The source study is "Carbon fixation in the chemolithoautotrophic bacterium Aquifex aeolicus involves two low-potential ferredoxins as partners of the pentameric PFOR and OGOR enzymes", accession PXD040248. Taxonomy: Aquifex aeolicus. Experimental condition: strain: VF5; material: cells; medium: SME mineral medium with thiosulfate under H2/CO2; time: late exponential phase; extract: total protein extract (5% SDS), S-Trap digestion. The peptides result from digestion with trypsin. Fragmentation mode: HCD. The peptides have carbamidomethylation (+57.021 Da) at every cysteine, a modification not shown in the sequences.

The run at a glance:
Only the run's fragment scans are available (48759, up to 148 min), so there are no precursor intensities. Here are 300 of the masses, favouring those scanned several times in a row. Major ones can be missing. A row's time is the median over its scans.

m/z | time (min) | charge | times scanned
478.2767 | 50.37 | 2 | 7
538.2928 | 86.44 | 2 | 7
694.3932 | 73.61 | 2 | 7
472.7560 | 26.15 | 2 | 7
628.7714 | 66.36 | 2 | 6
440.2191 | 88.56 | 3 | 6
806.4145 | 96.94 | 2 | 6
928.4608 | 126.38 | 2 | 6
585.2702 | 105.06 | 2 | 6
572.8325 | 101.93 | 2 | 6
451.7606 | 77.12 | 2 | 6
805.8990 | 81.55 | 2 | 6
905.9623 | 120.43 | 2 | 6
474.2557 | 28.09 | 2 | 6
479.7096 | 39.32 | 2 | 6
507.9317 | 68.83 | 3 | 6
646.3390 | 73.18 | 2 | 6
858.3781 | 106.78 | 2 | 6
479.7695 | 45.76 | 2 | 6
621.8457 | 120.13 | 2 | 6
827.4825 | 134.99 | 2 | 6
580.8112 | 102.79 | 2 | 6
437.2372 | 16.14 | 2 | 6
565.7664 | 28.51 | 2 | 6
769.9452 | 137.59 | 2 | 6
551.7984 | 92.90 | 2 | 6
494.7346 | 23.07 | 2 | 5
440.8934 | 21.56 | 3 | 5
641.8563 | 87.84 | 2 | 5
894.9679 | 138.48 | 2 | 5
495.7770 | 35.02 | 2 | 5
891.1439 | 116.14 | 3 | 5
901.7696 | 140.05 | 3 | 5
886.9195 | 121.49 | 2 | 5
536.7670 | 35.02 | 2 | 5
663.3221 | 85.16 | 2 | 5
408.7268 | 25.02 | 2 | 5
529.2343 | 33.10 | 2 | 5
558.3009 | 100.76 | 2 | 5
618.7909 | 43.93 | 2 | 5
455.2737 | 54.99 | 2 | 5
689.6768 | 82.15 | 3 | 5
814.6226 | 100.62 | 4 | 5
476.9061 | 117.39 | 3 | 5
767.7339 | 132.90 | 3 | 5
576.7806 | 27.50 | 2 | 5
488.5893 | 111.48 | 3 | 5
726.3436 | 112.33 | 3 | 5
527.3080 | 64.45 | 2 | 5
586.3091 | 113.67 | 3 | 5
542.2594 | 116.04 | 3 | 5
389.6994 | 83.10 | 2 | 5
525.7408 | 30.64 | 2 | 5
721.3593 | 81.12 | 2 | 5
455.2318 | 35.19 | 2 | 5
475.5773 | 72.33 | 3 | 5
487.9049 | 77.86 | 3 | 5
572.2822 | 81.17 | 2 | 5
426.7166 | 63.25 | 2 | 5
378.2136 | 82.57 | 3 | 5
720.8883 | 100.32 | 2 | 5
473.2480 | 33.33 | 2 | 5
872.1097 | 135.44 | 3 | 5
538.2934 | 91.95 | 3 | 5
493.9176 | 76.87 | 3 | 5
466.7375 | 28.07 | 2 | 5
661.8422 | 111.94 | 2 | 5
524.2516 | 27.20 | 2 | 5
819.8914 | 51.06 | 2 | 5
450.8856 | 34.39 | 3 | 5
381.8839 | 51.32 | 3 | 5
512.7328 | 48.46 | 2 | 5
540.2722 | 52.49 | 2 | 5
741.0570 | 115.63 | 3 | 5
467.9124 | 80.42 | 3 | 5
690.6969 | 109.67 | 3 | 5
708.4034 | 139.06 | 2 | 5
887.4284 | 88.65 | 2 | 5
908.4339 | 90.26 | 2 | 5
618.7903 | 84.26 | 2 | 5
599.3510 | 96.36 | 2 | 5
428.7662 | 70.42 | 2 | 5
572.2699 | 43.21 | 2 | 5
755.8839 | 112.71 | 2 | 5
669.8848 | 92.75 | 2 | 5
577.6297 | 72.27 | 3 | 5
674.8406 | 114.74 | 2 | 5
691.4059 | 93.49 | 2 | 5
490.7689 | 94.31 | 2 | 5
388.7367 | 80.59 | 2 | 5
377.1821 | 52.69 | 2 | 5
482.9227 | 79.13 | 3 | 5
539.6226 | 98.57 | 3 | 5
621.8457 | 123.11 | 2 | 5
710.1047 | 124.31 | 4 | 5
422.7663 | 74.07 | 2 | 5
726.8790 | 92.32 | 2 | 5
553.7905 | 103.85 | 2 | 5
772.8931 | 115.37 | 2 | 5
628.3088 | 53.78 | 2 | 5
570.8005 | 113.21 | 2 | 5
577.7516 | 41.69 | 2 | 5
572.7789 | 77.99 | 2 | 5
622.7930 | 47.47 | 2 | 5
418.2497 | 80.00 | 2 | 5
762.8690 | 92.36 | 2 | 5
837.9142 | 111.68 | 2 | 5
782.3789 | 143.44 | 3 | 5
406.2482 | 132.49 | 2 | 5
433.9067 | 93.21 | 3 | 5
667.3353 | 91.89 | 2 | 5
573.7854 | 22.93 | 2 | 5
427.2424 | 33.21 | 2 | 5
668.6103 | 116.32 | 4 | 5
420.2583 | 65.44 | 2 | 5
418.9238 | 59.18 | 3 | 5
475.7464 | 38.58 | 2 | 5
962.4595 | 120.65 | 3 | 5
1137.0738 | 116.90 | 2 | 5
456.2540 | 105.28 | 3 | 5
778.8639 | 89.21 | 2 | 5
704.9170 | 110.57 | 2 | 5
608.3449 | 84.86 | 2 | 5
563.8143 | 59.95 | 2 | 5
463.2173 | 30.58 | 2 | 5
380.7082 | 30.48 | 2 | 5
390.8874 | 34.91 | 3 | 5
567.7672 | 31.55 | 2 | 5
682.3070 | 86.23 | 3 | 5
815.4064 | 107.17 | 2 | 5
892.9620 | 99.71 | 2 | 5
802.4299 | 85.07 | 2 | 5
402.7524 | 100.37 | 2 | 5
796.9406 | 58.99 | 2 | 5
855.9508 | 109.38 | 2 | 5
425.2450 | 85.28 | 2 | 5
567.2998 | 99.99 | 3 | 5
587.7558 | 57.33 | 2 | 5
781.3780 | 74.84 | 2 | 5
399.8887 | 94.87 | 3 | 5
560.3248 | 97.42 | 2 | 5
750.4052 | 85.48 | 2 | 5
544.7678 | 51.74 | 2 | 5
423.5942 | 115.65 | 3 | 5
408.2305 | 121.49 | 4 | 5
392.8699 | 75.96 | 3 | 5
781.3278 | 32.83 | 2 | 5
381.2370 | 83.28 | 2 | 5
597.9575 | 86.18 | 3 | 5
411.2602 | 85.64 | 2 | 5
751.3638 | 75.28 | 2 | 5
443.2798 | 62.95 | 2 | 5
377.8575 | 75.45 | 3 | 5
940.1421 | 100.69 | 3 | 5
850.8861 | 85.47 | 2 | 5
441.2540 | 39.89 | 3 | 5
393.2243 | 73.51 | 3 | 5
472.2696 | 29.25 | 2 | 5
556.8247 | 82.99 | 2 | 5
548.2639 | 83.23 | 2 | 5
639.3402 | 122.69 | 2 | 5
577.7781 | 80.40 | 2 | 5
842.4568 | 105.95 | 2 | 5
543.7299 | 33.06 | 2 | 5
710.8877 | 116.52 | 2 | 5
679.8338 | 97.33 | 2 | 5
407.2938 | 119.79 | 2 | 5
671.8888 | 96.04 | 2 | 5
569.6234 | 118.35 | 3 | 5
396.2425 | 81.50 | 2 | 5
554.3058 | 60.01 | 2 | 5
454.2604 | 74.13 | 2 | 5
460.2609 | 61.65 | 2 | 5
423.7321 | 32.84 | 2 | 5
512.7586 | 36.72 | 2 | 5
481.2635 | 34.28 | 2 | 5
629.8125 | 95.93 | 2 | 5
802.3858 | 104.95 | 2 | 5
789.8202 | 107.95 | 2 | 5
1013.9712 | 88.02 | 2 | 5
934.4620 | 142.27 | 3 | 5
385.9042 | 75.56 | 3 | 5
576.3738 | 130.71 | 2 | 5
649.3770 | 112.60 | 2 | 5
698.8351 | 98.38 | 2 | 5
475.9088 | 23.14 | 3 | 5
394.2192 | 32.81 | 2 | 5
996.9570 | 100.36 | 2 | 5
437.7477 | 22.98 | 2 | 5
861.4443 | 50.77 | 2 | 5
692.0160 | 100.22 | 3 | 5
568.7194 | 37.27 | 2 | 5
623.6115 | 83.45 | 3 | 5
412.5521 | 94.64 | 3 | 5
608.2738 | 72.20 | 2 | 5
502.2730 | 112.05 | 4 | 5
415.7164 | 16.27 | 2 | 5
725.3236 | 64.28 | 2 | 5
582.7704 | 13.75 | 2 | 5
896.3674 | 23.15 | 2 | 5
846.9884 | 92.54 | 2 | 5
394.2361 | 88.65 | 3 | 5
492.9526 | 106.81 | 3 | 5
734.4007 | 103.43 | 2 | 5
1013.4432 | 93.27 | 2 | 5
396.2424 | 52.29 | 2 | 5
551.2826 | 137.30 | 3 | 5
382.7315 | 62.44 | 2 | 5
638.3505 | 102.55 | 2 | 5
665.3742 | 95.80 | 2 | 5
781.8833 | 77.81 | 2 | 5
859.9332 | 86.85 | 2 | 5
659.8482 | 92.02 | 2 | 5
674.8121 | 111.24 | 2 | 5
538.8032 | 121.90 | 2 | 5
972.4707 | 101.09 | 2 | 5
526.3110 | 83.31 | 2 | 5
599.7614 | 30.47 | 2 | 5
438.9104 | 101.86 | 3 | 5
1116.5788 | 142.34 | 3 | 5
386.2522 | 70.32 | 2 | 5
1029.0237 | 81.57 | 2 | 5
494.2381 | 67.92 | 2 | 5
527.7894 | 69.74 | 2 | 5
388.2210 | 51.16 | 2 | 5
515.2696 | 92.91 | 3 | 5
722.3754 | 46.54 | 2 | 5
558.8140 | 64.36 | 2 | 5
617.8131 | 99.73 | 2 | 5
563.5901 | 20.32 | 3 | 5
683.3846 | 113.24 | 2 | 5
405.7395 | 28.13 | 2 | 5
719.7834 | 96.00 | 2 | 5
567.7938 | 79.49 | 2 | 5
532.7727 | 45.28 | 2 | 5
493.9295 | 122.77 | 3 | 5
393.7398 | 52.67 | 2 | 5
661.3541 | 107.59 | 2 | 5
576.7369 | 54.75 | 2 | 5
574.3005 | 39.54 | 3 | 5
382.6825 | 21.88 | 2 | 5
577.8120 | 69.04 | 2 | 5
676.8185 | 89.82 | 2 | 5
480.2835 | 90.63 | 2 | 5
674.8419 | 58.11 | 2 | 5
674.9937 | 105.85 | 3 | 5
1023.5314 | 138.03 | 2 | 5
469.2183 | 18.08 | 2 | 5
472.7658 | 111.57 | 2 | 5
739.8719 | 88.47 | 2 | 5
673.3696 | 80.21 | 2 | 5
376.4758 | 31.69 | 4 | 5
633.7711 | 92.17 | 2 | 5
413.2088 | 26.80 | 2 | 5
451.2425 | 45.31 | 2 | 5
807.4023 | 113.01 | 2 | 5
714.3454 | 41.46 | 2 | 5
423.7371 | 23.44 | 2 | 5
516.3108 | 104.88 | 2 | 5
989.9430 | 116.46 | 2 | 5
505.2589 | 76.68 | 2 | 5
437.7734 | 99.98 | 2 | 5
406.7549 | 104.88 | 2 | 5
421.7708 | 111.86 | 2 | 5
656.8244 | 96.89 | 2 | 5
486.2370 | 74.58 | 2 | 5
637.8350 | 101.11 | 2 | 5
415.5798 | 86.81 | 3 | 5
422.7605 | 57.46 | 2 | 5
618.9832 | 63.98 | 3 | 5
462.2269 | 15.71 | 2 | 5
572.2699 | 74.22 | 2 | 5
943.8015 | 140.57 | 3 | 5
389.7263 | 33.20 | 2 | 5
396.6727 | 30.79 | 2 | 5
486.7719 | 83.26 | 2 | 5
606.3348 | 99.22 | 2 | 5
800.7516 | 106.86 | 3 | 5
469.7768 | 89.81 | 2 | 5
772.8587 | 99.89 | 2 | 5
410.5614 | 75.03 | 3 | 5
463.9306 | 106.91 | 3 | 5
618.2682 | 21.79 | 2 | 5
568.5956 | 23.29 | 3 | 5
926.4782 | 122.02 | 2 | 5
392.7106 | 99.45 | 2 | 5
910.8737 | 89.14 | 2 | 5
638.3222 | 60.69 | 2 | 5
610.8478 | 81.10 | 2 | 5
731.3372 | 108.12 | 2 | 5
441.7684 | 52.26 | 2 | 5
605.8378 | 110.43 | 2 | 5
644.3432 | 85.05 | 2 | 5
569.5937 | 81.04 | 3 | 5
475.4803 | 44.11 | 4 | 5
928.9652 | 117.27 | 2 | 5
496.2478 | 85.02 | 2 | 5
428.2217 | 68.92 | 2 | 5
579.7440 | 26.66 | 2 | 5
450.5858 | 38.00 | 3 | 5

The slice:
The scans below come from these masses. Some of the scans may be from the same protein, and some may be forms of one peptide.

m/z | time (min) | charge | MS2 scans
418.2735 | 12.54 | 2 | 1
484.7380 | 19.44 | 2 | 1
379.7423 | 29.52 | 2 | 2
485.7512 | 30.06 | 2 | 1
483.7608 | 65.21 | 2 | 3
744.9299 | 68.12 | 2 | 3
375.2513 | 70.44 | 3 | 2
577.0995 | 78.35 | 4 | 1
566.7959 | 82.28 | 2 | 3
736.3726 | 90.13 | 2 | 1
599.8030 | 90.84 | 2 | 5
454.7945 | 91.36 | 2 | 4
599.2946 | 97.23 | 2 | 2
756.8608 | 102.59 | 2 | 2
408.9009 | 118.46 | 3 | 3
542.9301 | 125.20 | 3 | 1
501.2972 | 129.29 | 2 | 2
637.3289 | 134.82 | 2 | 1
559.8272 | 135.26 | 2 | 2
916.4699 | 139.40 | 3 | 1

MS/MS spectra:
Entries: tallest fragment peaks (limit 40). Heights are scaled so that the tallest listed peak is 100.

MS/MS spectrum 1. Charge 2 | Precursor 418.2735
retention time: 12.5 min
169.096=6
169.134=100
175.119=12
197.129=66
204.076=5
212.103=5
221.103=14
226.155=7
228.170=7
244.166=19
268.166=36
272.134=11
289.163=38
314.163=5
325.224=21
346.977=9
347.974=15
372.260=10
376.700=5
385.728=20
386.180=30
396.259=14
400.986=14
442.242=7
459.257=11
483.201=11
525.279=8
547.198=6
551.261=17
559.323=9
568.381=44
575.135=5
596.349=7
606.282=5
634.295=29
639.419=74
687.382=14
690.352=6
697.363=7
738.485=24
Top candidate: PVAPVKPK
Probability: 98%
Protein: Uncharacterized protein aq_1894 (aq_1894, O67734)
Peak annotations:
- 169.096: int. AP
- 169.134: a2
- 197.129: b2
- 226.155: y2-H2O
- 228.170: int. VK
- 244.166: y2
- 268.166: b3
- 325.224: int. PVK
- 372.260: y3
- 396.259: int. APVK
- 568.381: y5
- 639.419: y6
- 738.485: y7

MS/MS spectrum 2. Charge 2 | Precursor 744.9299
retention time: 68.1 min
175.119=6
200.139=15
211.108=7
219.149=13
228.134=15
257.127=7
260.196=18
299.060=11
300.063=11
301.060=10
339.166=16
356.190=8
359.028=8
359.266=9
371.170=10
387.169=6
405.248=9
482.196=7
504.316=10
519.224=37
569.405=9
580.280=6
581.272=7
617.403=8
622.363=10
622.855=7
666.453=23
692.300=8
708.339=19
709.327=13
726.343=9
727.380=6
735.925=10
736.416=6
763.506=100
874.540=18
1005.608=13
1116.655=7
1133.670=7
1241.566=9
Top candidate: QVQQNQPPPIVIK
Probability: 99%
Protein: Uncharacterized protein aq_1894 (aq_1894, O67734)
Peak annotations:
- 200.139: a2
- 211.108: b2-NH3
- 228.134: b2
- 260.196: y2
- 339.166: b3-NH3
- 356.190: b3
- 359.266: y3
- 405.248: int. PPPI
- 504.316: int. PPPIV
- 569.405: y5
- 580.280: b5-H2O
- 581.272: b5-NH3
- 617.403: int. PPPIVI
- 622.855: y11-NH3^2
- 666.453: y6
- 708.339: b6-H2O
- 709.327: b6-NH3
- 726.343: b6
- 735.925: p-H2O^2
- 736.416: p-NH3^2
- 763.506: y7
- 874.540: y8-NH3
- 1005.608: y9
- 1116.655: y10-NH3
- 1133.670: y10

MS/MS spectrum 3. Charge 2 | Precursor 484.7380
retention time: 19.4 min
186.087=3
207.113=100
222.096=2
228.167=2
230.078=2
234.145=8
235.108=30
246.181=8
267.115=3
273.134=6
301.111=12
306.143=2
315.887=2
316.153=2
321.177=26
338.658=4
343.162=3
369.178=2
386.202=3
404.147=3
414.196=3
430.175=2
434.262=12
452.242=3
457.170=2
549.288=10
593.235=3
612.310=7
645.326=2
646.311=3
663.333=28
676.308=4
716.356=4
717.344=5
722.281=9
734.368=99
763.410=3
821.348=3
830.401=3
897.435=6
Top candidate: AYANDISSK
Probability: 99%
Protein: tRNA (guanine(26)-N(2)/guanine(27)-N(2))-dimethyltransferase (trm1, O67010)
Peak annotations:
- 186.087: int. AN
- 207.113: a2
- 230.078: int. ND
- 234.145: y2
- 235.108: b2
- 306.143: b3
- 321.177: y3
- 343.162: int. NDI
- 414.196: int. ANDI
- 434.262: y4
- 549.288: y5
- 645.326: y6-H2O
- 646.311: y6-NH3
- 663.333: y6
- 716.356: y7-H2O
- 717.344: y7-NH3
- 734.368: y7
- 897.435: y8
Likely co-fragmented peptide: HYEYEVK (2+), giving y2 246.181, b3 430.175, b4 593.235, b5 722.281, b6 821.348

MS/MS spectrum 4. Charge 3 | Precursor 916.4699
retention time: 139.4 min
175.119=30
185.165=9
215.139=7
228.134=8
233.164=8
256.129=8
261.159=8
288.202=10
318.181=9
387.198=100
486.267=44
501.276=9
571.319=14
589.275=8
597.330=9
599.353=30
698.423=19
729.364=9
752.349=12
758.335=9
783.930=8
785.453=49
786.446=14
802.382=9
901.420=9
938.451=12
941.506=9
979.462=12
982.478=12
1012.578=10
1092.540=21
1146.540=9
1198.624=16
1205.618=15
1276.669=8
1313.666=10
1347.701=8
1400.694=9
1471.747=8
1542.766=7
Top candidate: IFGIESQGM[+15.9949]ILAASDGENLSVIVPDR
Probability: 99%
Protein: Methionine--tRNA ligase (metG', O66738)
Peak annotations:
- 175.119: y1
- 228.134: int. NL
- 233.164: a2
- 261.159: b2
- 318.181: b3
- 387.198: y3
- 486.267: y4
- 571.319: y10^2
- 599.353: y5
- 698.423: y6
- 785.453: y7
- 979.462: b9
- 1012.578: y9
- 1092.540: b10
- 1198.624: y11
- 1205.618: b11
- 1276.669: b12
- 1313.666: y12
- 1347.701: b13
- 1400.694: y13
- 1471.747: y14
- 1542.766: y15

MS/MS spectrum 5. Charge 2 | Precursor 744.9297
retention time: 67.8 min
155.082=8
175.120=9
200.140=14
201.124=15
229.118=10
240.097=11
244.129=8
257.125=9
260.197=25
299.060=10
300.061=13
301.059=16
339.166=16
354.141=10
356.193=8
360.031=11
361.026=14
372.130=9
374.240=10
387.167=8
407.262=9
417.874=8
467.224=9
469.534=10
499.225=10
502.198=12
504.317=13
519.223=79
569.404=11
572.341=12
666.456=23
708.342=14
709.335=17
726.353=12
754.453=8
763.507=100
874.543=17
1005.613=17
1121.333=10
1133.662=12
Same precursor as scan 2 and at about the same time. Recurring here: scan 2's b3, b6, y2, y5, y6, y7, y9 and y10.
Top candidate: QVQQNQPPPIVIK
Probability: 98%
Protein: Uncharacterized protein aq_1894 (aq_1894, O67734)
Peak annotations:
- 200.140: a2
- 257.125: int. QQ
- 260.197: y2
- 339.166: b3-NH3
- 356.193: b3
- 407.262: int. PPIV
- 467.224: b4-NH3
- 499.225: int. QQNQ
- 504.317: int. PPPIV
- 569.404: y5
- 666.456: y6
- 708.342: b6-H2O
- 726.353: b6
- 763.507: y7
- 874.543: y8-NH3
- 1005.613: y9
- 1133.662: y10

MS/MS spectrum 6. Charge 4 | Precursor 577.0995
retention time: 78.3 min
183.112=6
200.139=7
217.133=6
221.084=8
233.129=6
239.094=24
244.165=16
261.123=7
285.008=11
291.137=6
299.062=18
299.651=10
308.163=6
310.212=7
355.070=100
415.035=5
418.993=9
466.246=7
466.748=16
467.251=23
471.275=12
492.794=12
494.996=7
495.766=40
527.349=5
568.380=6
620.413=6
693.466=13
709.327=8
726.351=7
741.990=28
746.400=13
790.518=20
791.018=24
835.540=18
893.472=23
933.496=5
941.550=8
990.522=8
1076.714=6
Top candidate: QVQQNQPPPIVIKPVAPVKPK
Probability: 90%
Protein: Uncharacterized protein aq_1894 (aq_1894, O67734)
Peak annotations:
- 200.139: a2
- 244.165: y2
- 310.212: int. PIV
- 494.996: y14^3
- 527.349: y15^3
- 568.380: y5
- 693.466: y13^2
- 709.327: b6-NH3
- 726.351: b6
- 741.990: y14^2
- 790.518: y15^2
- 791.018: y15^2 13C
- 835.540: y8
- 1076.714: y10

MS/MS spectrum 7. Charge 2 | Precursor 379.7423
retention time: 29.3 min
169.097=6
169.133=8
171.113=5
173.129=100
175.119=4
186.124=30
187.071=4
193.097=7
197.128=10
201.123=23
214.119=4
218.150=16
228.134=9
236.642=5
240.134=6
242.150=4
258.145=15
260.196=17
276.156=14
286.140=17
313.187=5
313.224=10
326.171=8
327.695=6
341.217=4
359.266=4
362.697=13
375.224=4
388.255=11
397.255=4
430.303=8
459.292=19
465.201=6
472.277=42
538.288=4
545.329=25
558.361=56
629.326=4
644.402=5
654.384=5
Top candidate: TVVAGIAK
Probability: 99%
Protein: Methionine--tRNA ligase (metG', O66738)
Peak annotations:
- 171.113: int. VA
- 173.129: a2
- 201.123: b2
- 218.150: y2
- 228.134: int. VAG
- 242.150: int. AGI
- 313.187: int. AGIA
- 313.224: y3-H2O
- 341.217: int. VAGI
- 388.255: y4
- 459.292: y5
- 558.361: y6
Likely co-fragmented peptide: NVDAVIK (2+), giving b2 214.119, y2 260.196, y3 359.266, y4 430.303, y5 545.329, y6 644.402

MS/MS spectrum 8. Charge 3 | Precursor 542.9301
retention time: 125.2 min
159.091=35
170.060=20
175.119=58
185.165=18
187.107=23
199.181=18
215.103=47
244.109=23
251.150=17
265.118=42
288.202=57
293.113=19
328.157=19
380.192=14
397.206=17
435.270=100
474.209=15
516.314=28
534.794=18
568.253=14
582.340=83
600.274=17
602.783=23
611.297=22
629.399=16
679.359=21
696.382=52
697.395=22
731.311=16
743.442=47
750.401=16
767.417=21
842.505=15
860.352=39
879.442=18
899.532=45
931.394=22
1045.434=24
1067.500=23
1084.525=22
Top candidate: YEIHGMEANFFLR
Probability: 99%
Protein: tRNA (guanine(26)-N(2)/guanine(27)-N(2))-dimethyltransferase (trm1, O67010)
Peak annotations:
- 175.119: y1
- 251.150: int. IH
- 265.118: a2
- 288.202: y2
- 293.113: b2
- 380.192: int. EIH
- 435.270: y3
- 582.340: y4
- 600.274: b5
- 602.783: y10-NH3^2
- 611.297: y10^2
- 679.359: y5-NH3
- 696.382: y5
- 731.311: b6
- 750.401: y6-NH3
- 767.417: y6
- 860.352: b7
- 879.442: y7-NH3
- 931.394: b8
- 1045.434: b9
- 1067.500: y9-NH3
- 1084.525: y9

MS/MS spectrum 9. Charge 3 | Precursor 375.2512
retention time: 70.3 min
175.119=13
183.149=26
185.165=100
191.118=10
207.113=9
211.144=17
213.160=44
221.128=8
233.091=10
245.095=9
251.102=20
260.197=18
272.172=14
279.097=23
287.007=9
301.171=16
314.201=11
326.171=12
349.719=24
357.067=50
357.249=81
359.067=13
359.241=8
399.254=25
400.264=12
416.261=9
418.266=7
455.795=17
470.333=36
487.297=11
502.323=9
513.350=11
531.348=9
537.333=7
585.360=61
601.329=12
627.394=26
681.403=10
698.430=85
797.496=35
Top candidate: IVIVANLKPR picked at isotope +1
Probability: 99%
Protein: Methionine--tRNA ligase (metG', O66738)
Peak annotations:
- 175.119: y1
- 185.165: a2
- 213.160: b2
- 272.172: y2
- 314.201: y5^2
- 349.719: y6^2
- 399.254: y7^2
- 400.264: y3
- 455.795: y8^2
- 513.350: y4
- 627.394: y5
- 681.403: y6-NH3
- 698.430: y6
- 797.496: y7

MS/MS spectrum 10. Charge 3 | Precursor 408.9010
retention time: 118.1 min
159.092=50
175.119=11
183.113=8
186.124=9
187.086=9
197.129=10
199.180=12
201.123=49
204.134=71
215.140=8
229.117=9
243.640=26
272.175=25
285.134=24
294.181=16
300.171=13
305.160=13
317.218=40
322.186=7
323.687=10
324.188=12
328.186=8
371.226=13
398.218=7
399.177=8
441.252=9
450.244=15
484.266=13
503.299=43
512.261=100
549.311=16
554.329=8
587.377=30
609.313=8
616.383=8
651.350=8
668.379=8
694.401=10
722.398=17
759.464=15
Top candidate: FHIGGPLWIGK
Probability: 99%
Protein: tRNA (guanine(26)-N(2)/guanine(27)-N(2))-dimethyltransferase (trm1, O67010)
Peak annotations:
- 159.092: Imm-W
- 186.124: y2-H2O
- 204.134: y2
- 243.640: y4-NH3^2
- 272.175: int. LW-CO
- 285.134: b2
- 300.171: int. LW
- 305.160: b6^2
- 317.218: y3
- 398.218: b3
- 484.266: a5
- 503.299: y4
- 512.261: b5
- 609.313: b6
- 616.383: y5
- 694.401: a7
- 722.398: b7

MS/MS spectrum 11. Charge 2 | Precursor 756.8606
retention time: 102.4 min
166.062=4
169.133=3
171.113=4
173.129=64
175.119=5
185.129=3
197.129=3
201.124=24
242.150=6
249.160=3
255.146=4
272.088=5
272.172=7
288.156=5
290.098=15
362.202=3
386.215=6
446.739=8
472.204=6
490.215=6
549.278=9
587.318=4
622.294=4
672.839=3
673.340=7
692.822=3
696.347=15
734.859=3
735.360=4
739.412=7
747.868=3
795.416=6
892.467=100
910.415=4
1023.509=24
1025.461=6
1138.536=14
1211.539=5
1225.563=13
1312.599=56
Top candidate: TVSSDMPVFYNPR
Probability: 99%
Protein: tRNA (guanine(26)-N(2)/guanine(27)-N(2))-dimethyltransferase (trm1, O67010)
Peak annotations:
- 169.133: int. PV-CO
- 173.129: a2
- 175.119: y1
- 197.129: int. PV
- 201.124: b2
- 255.146: y2-NH3
- 272.088: int. SSD-H2O
- 272.172: y2
- 288.156: b3
- 290.098: int. SSD
- 386.215: y3
- 446.739: y7^2
- 472.204: b5-H2O
- 490.215: b5
- 549.278: y4
- 696.347: y5
- 795.416: y6
- 892.467: y7
- 1023.509: y8
- 1138.536: y9
- 1225.563: y10
- 1312.599: y11

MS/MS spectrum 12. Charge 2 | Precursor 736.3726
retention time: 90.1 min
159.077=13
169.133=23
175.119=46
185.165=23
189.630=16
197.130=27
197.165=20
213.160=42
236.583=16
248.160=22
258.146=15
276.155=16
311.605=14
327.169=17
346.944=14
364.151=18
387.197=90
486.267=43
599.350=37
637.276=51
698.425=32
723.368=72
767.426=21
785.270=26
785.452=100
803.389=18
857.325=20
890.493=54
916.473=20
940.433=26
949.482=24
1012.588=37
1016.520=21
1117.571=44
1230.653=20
Relative to scan 4, this peptide measures about 1275.66 Da lighter. Recurring here: that scan's y1, y3, y4, y5, y6, y7 and y9.
Top candidate: ASDGENLSVIVPDR
Probability: 99%
Protein: Methionine--tRNA ligase (metG', O66738)
Peak annotations:
- 159.077: b2
- 175.119: y1
- 387.197: y3
- 486.267: y4
- 599.350: y5
- 698.425: y6
- 785.452: y7
- 1012.588: y9

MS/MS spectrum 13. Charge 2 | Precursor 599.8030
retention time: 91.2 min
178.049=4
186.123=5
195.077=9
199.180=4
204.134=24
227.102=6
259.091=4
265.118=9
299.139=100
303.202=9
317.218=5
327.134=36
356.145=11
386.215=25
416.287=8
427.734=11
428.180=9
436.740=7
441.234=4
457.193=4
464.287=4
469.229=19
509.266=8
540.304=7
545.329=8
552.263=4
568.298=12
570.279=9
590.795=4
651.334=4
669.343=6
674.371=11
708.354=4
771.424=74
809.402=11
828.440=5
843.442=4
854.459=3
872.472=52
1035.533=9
Top candidate: YYTPEELVGK
Probability: 99%
Protein: Methionine--tRNA ligase (metG', O66738)
Peak annotations:
- 186.123: y2-H2O
- 204.134: y2
- 227.102: int. PE
- 259.091: int. EE
- 265.118: int. YT
- 299.139: a2
- 303.202: y3
- 327.134: b2
- 356.145: int. PEE
- 386.215: y7^2
- 416.287: y4
- 427.734: y8-H2O^2
- 428.180: b3
- 436.740: y8^2
- 457.193: int. TPEE
- 469.229: int. PEEL
- 509.266: y9-H2O^2
- 545.329: y5
- 568.298: int. PEELV
- 590.795: p-H2O^2
- 674.371: y6
- 771.424: y7
- 854.459: y8-H2O
- 872.472: y8
- 1035.533: y9

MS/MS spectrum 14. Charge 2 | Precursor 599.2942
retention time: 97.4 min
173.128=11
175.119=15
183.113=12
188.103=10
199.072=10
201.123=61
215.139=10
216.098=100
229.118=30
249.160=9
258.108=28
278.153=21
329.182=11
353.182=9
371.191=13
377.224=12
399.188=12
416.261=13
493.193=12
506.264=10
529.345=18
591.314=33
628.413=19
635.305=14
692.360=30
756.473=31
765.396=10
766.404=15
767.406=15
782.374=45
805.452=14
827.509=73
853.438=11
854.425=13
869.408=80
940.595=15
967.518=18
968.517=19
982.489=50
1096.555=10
Top candidate: TNLSFEEVMK
Probability: 99%
Protein: tRNA (guanine(26)-N(2)/guanine(27)-N(2))-dimethyltransferase (trm1, O67010)
Peak annotations:
- 173.128: int. LS-CO
- 183.113: int. LS-H2O
- 188.103: a2
- 199.072: b2-NH3
- 201.123: int. LS
- 216.098: b2
- 229.118: int. EV
- 278.153: y2
- 329.182: b3
- 377.224: y3
- 399.188: b4-NH3
- 493.193: int. SFEE
- 506.264: y4
- 635.305: y5
- 782.374: y6
- 869.408: y7
- 982.489: y8
Likely co-fragmented peptide: GAEIAQVLIQR (2+), giving y1 175.119, b3 258.108, b4 371.191, y3 416.261, y4 529.345, y5 628.413, y6 756.473, y7 827.509, y8 940.595

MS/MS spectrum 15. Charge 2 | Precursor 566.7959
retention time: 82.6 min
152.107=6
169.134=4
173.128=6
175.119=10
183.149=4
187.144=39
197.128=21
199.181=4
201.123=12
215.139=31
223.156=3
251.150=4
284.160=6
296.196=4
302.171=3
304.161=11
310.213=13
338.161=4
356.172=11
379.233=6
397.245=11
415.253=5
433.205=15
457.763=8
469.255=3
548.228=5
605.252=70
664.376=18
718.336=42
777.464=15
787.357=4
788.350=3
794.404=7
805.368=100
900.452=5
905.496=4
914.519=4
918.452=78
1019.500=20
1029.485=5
Top candidate: LTLSLGDEER
Probability: 99%
Protein: Methionine--tRNA ligase (metG', O66738)
Peak annotations:
- 173.128: int. LS-CO
- 175.119: y1
- 187.144: a2
- 197.128: b2-H2O
- 201.123: int. LS
- 215.139: b2
- 284.160: int. TLS-H2O
- 302.171: int. TLS
- 304.161: y2
- 310.213: b3-H2O
- 397.245: b4-H2O
- 415.253: b4
- 433.205: y3
- 548.228: y4
- 605.252: y5
- 718.336: y6
- 787.357: y7-H2O
- 805.368: y7
- 918.452: y8
- 1019.500: y9

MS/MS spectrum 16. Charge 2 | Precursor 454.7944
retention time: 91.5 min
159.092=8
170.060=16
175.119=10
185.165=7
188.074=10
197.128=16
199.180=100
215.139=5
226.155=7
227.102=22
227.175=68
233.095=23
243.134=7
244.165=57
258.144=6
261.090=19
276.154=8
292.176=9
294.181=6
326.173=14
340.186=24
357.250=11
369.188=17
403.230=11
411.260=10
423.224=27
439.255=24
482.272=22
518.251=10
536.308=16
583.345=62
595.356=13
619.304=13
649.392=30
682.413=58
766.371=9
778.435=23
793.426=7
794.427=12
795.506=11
Top candidate: IIVPEIPK
Probability: 99%
Protein: tRNA (guanine(26)-N(2)/guanine(27)-N(2))-dimethyltransferase (trm1, O67010)
Peak annotations:
- 197.128: int. VP
- 199.180: a2
- 215.139: int. EI-CO
- 226.155: y2-H2O
- 227.102: int. PE
- 227.175: b2
- 243.134: int. EI
- 244.165: y2
- 292.176: y5^2
- 326.173: int. VPE
- 340.186: int. PEI
- 357.250: y3
- 439.255: int. IVPE
- 583.345: y5
- 682.413: y6
Likely co-fragmented peptide: MELIFEK (2+), giving b2 261.090, y2 276.154, y3 423.224, y4 536.308, y5 649.392, y6 778.435

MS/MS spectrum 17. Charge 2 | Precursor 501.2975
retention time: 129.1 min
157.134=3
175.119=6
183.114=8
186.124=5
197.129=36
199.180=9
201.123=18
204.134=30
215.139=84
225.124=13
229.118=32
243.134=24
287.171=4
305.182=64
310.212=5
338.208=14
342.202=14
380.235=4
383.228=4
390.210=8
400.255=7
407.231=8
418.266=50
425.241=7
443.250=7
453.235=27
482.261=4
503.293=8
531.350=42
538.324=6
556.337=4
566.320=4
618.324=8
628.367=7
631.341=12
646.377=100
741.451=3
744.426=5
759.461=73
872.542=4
Top candidate: ELLDILTGK
Probability: 99%
Protein: Uncharacterized protein (aq_159, O66549)
Peak annotations:
- 186.124: y2-H2O
- 201.123: y4-NH3^2
- 204.134: y2
- 215.139: a2
- 225.124: b2-H2O
- 229.118: int. LD
- 243.134: b2
- 287.171: y3-H2O
- 305.182: y3
- 338.208: b3-H2O
- 342.202: int. LLD
- 380.235: y7^2
- 400.255: y4-H2O
- 418.266: y4
- 443.250: int. DILT
- 453.235: b4-H2O
- 531.350: y5
- 566.320: b5-H2O
- 628.367: y6-H2O
- 646.377: y6
- 741.451: y7-H2O
- 759.461: y7
- 872.542: y8

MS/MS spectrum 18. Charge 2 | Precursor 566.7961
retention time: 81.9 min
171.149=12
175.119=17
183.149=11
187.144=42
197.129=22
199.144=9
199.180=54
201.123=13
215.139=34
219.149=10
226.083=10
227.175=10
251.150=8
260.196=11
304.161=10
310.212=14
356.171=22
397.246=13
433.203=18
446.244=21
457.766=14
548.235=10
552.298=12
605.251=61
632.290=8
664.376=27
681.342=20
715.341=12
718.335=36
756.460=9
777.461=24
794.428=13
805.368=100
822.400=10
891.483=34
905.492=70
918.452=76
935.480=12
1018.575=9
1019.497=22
The same precursor as scan 15. Shared peaks include that scan's y2, y3, y4, y5, y6, y7, y8 and y9.
Top candidate: LTLSLGDEER
Probability: 99%
Protein: Methionine--tRNA ligase (metG', O66738)
Peak annotations:
- 175.119: y1
- 187.144: a2
- 197.129: b2-H2O
- 201.123: int. LS
- 215.139: b2
- 304.161: y2
- 310.212: b3-H2O
- 397.246: b4-H2O
- 433.203: y3
- 548.235: y4
- 605.251: y5
- 718.335: y6
- 805.368: y7
- 918.452: y8
- 1019.497: y9

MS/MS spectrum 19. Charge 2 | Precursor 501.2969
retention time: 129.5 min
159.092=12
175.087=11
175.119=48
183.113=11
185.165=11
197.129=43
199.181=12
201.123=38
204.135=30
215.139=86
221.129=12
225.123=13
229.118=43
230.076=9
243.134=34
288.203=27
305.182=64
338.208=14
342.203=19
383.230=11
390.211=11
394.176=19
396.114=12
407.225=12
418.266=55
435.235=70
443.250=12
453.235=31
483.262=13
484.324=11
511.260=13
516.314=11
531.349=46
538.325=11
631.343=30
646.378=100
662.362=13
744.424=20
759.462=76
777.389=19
The same precursor as scan 17 and at about the same time. The peaks in common include scan 17's b2, y2, y3, y4, y5, y6 and y7.
Top candidate: ELLDILTGK
Probability: 99%
Protein: Uncharacterized protein (aq_159, O66549)
Peak annotations:
- 201.123: y4-NH3^2
- 204.135: y2
- 215.139: a2
- 225.123: b2-H2O
- 229.118: int. LD
- 243.134: b2
- 305.182: y3
- 338.208: b3-H2O
- 342.203: int. LLD
- 418.266: y4
- 443.250: int. DILT
- 453.235: b4-H2O
- 531.349: y5
- 646.378: y6
- 759.462: y7

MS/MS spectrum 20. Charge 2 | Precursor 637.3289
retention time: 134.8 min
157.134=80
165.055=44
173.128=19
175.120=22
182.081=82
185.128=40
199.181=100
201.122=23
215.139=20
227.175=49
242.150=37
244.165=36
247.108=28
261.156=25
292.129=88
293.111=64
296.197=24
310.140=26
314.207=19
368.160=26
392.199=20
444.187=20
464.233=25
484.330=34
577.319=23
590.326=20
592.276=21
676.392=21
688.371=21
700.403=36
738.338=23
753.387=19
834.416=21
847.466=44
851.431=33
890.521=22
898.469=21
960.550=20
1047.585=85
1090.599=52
Top candidate: LIEQFGYIQY
Probability: 99%
Protein: tRNA (guanine(26)-N(2)/guanine(27)-N(2))-dimethyltransferase (trm1, O67010)
Peak annotations:
- 182.081: y1
- 199.181: a2
- 227.175: b2
- 292.129: y2-H2O
- 293.111: y2-NH3
- 310.140: y2
- 368.160: int. FGY
- 688.371: b6
- 851.431: b7

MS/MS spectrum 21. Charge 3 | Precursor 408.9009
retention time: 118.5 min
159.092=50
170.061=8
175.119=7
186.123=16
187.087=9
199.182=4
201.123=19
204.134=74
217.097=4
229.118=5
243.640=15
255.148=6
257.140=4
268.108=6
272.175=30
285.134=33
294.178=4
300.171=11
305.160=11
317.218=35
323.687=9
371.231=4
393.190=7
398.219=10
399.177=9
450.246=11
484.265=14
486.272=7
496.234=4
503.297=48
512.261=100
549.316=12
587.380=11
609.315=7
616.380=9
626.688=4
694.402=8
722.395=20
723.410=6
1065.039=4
The same precursor as scan 10 and at about the same time. Recurring here: that scan's b5, b6, b6^2, b7, y2, y3, y4 and y5.
Top candidate: FHIGGPLWIGK
Probability: 99%
Protein: tRNA (guanine(26)-N(2)/guanine(27)-N(2))-dimethyltransferase (trm1, O67010)
Peak annotations:
- 159.092: Imm-W
- 186.123: y2-H2O
- 204.134: y2
- 243.640: y4-NH3^2
- 257.140: a2
- 272.175: int. LW-CO
- 285.134: b2
- 300.171: int. LW
- 305.160: b6^2
- 317.218: y3
- 398.219: b3
- 484.265: a5
- 486.272: y4-NH3
- 503.297: y4
- 512.261: b5
- 609.315: b6
- 616.380: y5
- 694.402: a7
- 722.395: b7

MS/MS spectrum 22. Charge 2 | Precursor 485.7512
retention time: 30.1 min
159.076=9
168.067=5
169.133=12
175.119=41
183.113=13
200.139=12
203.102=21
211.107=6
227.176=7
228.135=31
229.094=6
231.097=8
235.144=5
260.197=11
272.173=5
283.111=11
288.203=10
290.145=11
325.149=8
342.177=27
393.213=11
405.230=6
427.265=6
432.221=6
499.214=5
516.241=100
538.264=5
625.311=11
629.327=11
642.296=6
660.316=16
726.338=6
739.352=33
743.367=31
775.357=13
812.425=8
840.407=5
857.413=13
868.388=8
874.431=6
Top candidate: LNNIPEDR
Probability: 99%
Protein: tRNA (guanine(26)-N(2)/guanine(27)-N(2))-dimethyltransferase (trm1, O67010)
Peak annotations:
- 175.119: y1
- 200.139: a2
- 211.107: b2-NH3
- 228.135: b2
- 229.094: int. NN
- 290.145: y2
- 325.149: b3-NH3
- 342.177: b3
- 499.214: y4-NH3
- 516.241: y4
- 629.327: y5
- 726.338: y6-NH3
- 743.367: y6
- 857.413: y7

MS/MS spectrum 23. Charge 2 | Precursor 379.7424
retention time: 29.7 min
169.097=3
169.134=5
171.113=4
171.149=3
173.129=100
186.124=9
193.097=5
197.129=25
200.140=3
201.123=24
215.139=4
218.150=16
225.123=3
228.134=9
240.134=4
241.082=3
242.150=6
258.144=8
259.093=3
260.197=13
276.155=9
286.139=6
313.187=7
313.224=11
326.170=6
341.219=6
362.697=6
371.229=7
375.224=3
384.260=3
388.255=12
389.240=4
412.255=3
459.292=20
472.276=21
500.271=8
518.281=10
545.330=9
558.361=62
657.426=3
The same precursor as scan 7 and at about the same time. Recurring here: that scan's b2, y2, y4, y5 and y6.
Top candidate: TVVAGIAK
Probability: 99%
Protein: Methionine--tRNA ligase (metG', O66738)
Peak annotations:
- 171.113: int. VA
- 173.129: a2
- 200.140: y2-H2O
- 201.123: b2
- 218.150: y2
- 228.134: int. VAG
- 242.150: int. AGI
- 313.187: int. AGIA
- 313.224: y3-H2O
- 341.219: int. VAGI
- 371.229: b4
- 388.255: y4
- 459.292: y5
- 558.361: y6
- 657.426: y7

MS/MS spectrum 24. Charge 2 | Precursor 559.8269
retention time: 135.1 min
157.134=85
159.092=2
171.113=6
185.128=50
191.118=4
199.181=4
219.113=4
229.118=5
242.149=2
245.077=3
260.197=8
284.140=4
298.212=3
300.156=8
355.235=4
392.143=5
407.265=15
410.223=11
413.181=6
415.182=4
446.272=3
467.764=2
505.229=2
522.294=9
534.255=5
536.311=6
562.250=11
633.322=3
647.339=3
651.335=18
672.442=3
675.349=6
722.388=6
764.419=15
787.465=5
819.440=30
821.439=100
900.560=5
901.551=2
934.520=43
Top candidate: ALIGIEDFLK
Probability: 99%
Protein: Methionine--tRNA ligase (metG', O66738)
Peak annotations:
- 157.134: a2
- 171.113: int. IG
- 185.128: b2
- 245.077: int. ED
- 260.197: y2
- 298.212: b3
- 300.156: int. GIE
- 355.235: b4
- 392.143: int. EDF
- 407.265: y3
- 415.182: int. GIED
- 467.764: y8^2
- 505.229: int. IEDF
- 522.294: y4
- 633.322: y5-H2O
- 651.335: y5
- 764.419: y6
- 821.439: y7
- 934.520: y8

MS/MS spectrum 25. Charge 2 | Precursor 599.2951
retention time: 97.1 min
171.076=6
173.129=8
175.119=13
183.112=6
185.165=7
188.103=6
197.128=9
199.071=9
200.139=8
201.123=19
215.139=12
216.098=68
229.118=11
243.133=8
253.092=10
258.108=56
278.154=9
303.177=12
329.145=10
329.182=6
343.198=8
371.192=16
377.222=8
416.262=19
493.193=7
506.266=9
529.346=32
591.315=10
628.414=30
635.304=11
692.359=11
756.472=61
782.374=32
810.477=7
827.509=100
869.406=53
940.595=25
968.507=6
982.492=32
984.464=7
The same precursor as scan 14 and at about the same time. Recurring here: scan 14's b3, y2, y3, y4, y5, y6, y7 and y8.
Top candidate: TNLSFEEVMK
Probability: 99%
Protein: tRNA (guanine(26)-N(2)/guanine(27)-N(2))-dimethyltransferase (trm1, O67010)
Peak annotations:
- 188.103: a2
- 199.071: b2-NH3
- 216.098: b2
- 278.154: y2
- 329.182: b3
- 377.222: y3
- 493.193: int. SFEE
- 506.266: y4
- 635.304: y5
- 782.374: y6
- 869.406: y7
- 982.492: y8
Likely co-fragmented peptide: GAEIAQVLIQR (2+), giving y1 175.119, b3 258.108, y2 303.177, b4 371.192, y3 416.262, y4 529.346, y5 628.414, y6 756.472, y7 827.509, y8 940.595

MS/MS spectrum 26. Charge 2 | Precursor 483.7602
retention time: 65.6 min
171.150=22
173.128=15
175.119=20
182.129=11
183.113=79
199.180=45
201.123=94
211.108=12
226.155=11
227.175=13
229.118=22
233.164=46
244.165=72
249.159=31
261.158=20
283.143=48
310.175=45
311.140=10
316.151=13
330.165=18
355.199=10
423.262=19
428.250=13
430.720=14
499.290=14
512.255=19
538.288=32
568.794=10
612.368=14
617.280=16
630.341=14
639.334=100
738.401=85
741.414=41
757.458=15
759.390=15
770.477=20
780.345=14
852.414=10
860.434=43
Top candidate: EVVTDLYK
Probability: 99%
Protein: tRNA (guanine(26)-N(2)/guanine(27)-N(2))-dimethyltransferase (trm1, O67010)
Peak annotations:
- 201.123: a2
- 211.108: b2-H2O
- 229.118: b2
- 310.175: y2
- 316.151: int. VTD
- 330.165: int. TDL
- 423.262: y3
- 538.288: y4
- 639.334: y5
- 738.401: y6

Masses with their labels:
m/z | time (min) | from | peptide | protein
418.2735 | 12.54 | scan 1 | PVAPVKPK | aq_1894
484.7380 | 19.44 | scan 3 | AYANDISSK | trm1
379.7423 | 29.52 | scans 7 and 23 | TVVAGIAK | metG'
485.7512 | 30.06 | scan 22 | LNNIPEDR | trm1
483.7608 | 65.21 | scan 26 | EVVTDLYK | trm1
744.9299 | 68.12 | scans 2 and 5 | QVQQNQPPPIVIK | aq_1894
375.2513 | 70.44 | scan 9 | IVIVANLKPR picked at isotope +1 | metG'
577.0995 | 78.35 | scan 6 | QVQQNQPPPIVIKPVAPVKPK | aq_1894
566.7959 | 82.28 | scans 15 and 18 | LTLSLGDEER | metG'
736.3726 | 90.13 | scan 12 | ASDGENLSVIVPDR | metG'
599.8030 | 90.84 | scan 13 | YYTPEELVGK | metG'
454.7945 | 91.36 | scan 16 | IIVPEIPK | trm1
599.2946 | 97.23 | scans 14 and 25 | TNLSFEEVMK | trm1
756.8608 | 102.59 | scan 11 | TVSSDMPVFYNPR | trm1
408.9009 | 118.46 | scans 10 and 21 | FHIGGPLWIGK | trm1
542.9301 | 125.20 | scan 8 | YEIHGMEANFFLR | trm1
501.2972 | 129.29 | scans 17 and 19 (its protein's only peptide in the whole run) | ELLDILTGK | Uncharacterized protein (O66549) (rests on one peptide)
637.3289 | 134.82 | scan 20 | LIEQFGYIQY | trm1
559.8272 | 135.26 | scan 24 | ALIGIEDFLK | metG'
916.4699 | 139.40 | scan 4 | IFGIESQGM[+15.9949]ILAASDGENLSVIVPDR | metG'

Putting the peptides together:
- Scans 1, 2, 5 and 6: 3 peptides of Uncharacterized protein aq_1894 (aq_1894, O67734). These scans cover residues 78-98 of its 237 residues.
- Scans 3, 8, 10, 11, 14, 16, 20, 21, 22, 25 and 26: 9 peptides of tRNA (guanine(26)-N(2)/guanine(27)-N(2))-dimethyltransferase (trm1, O67010). These scans cover residues 11-31, 80-88, 99-119, 237-246, 254-261, 273-283 and 364-373 of its 392 residues.
- Scans 4, 7, 9, 12, 13, 15, 18, 23 and 24: 7 peptides of Methionine--tRNA ligase (metG', O66738). These scans cover residues 5-14, 37-64, 66-75 and 77-102 of its 111 residues.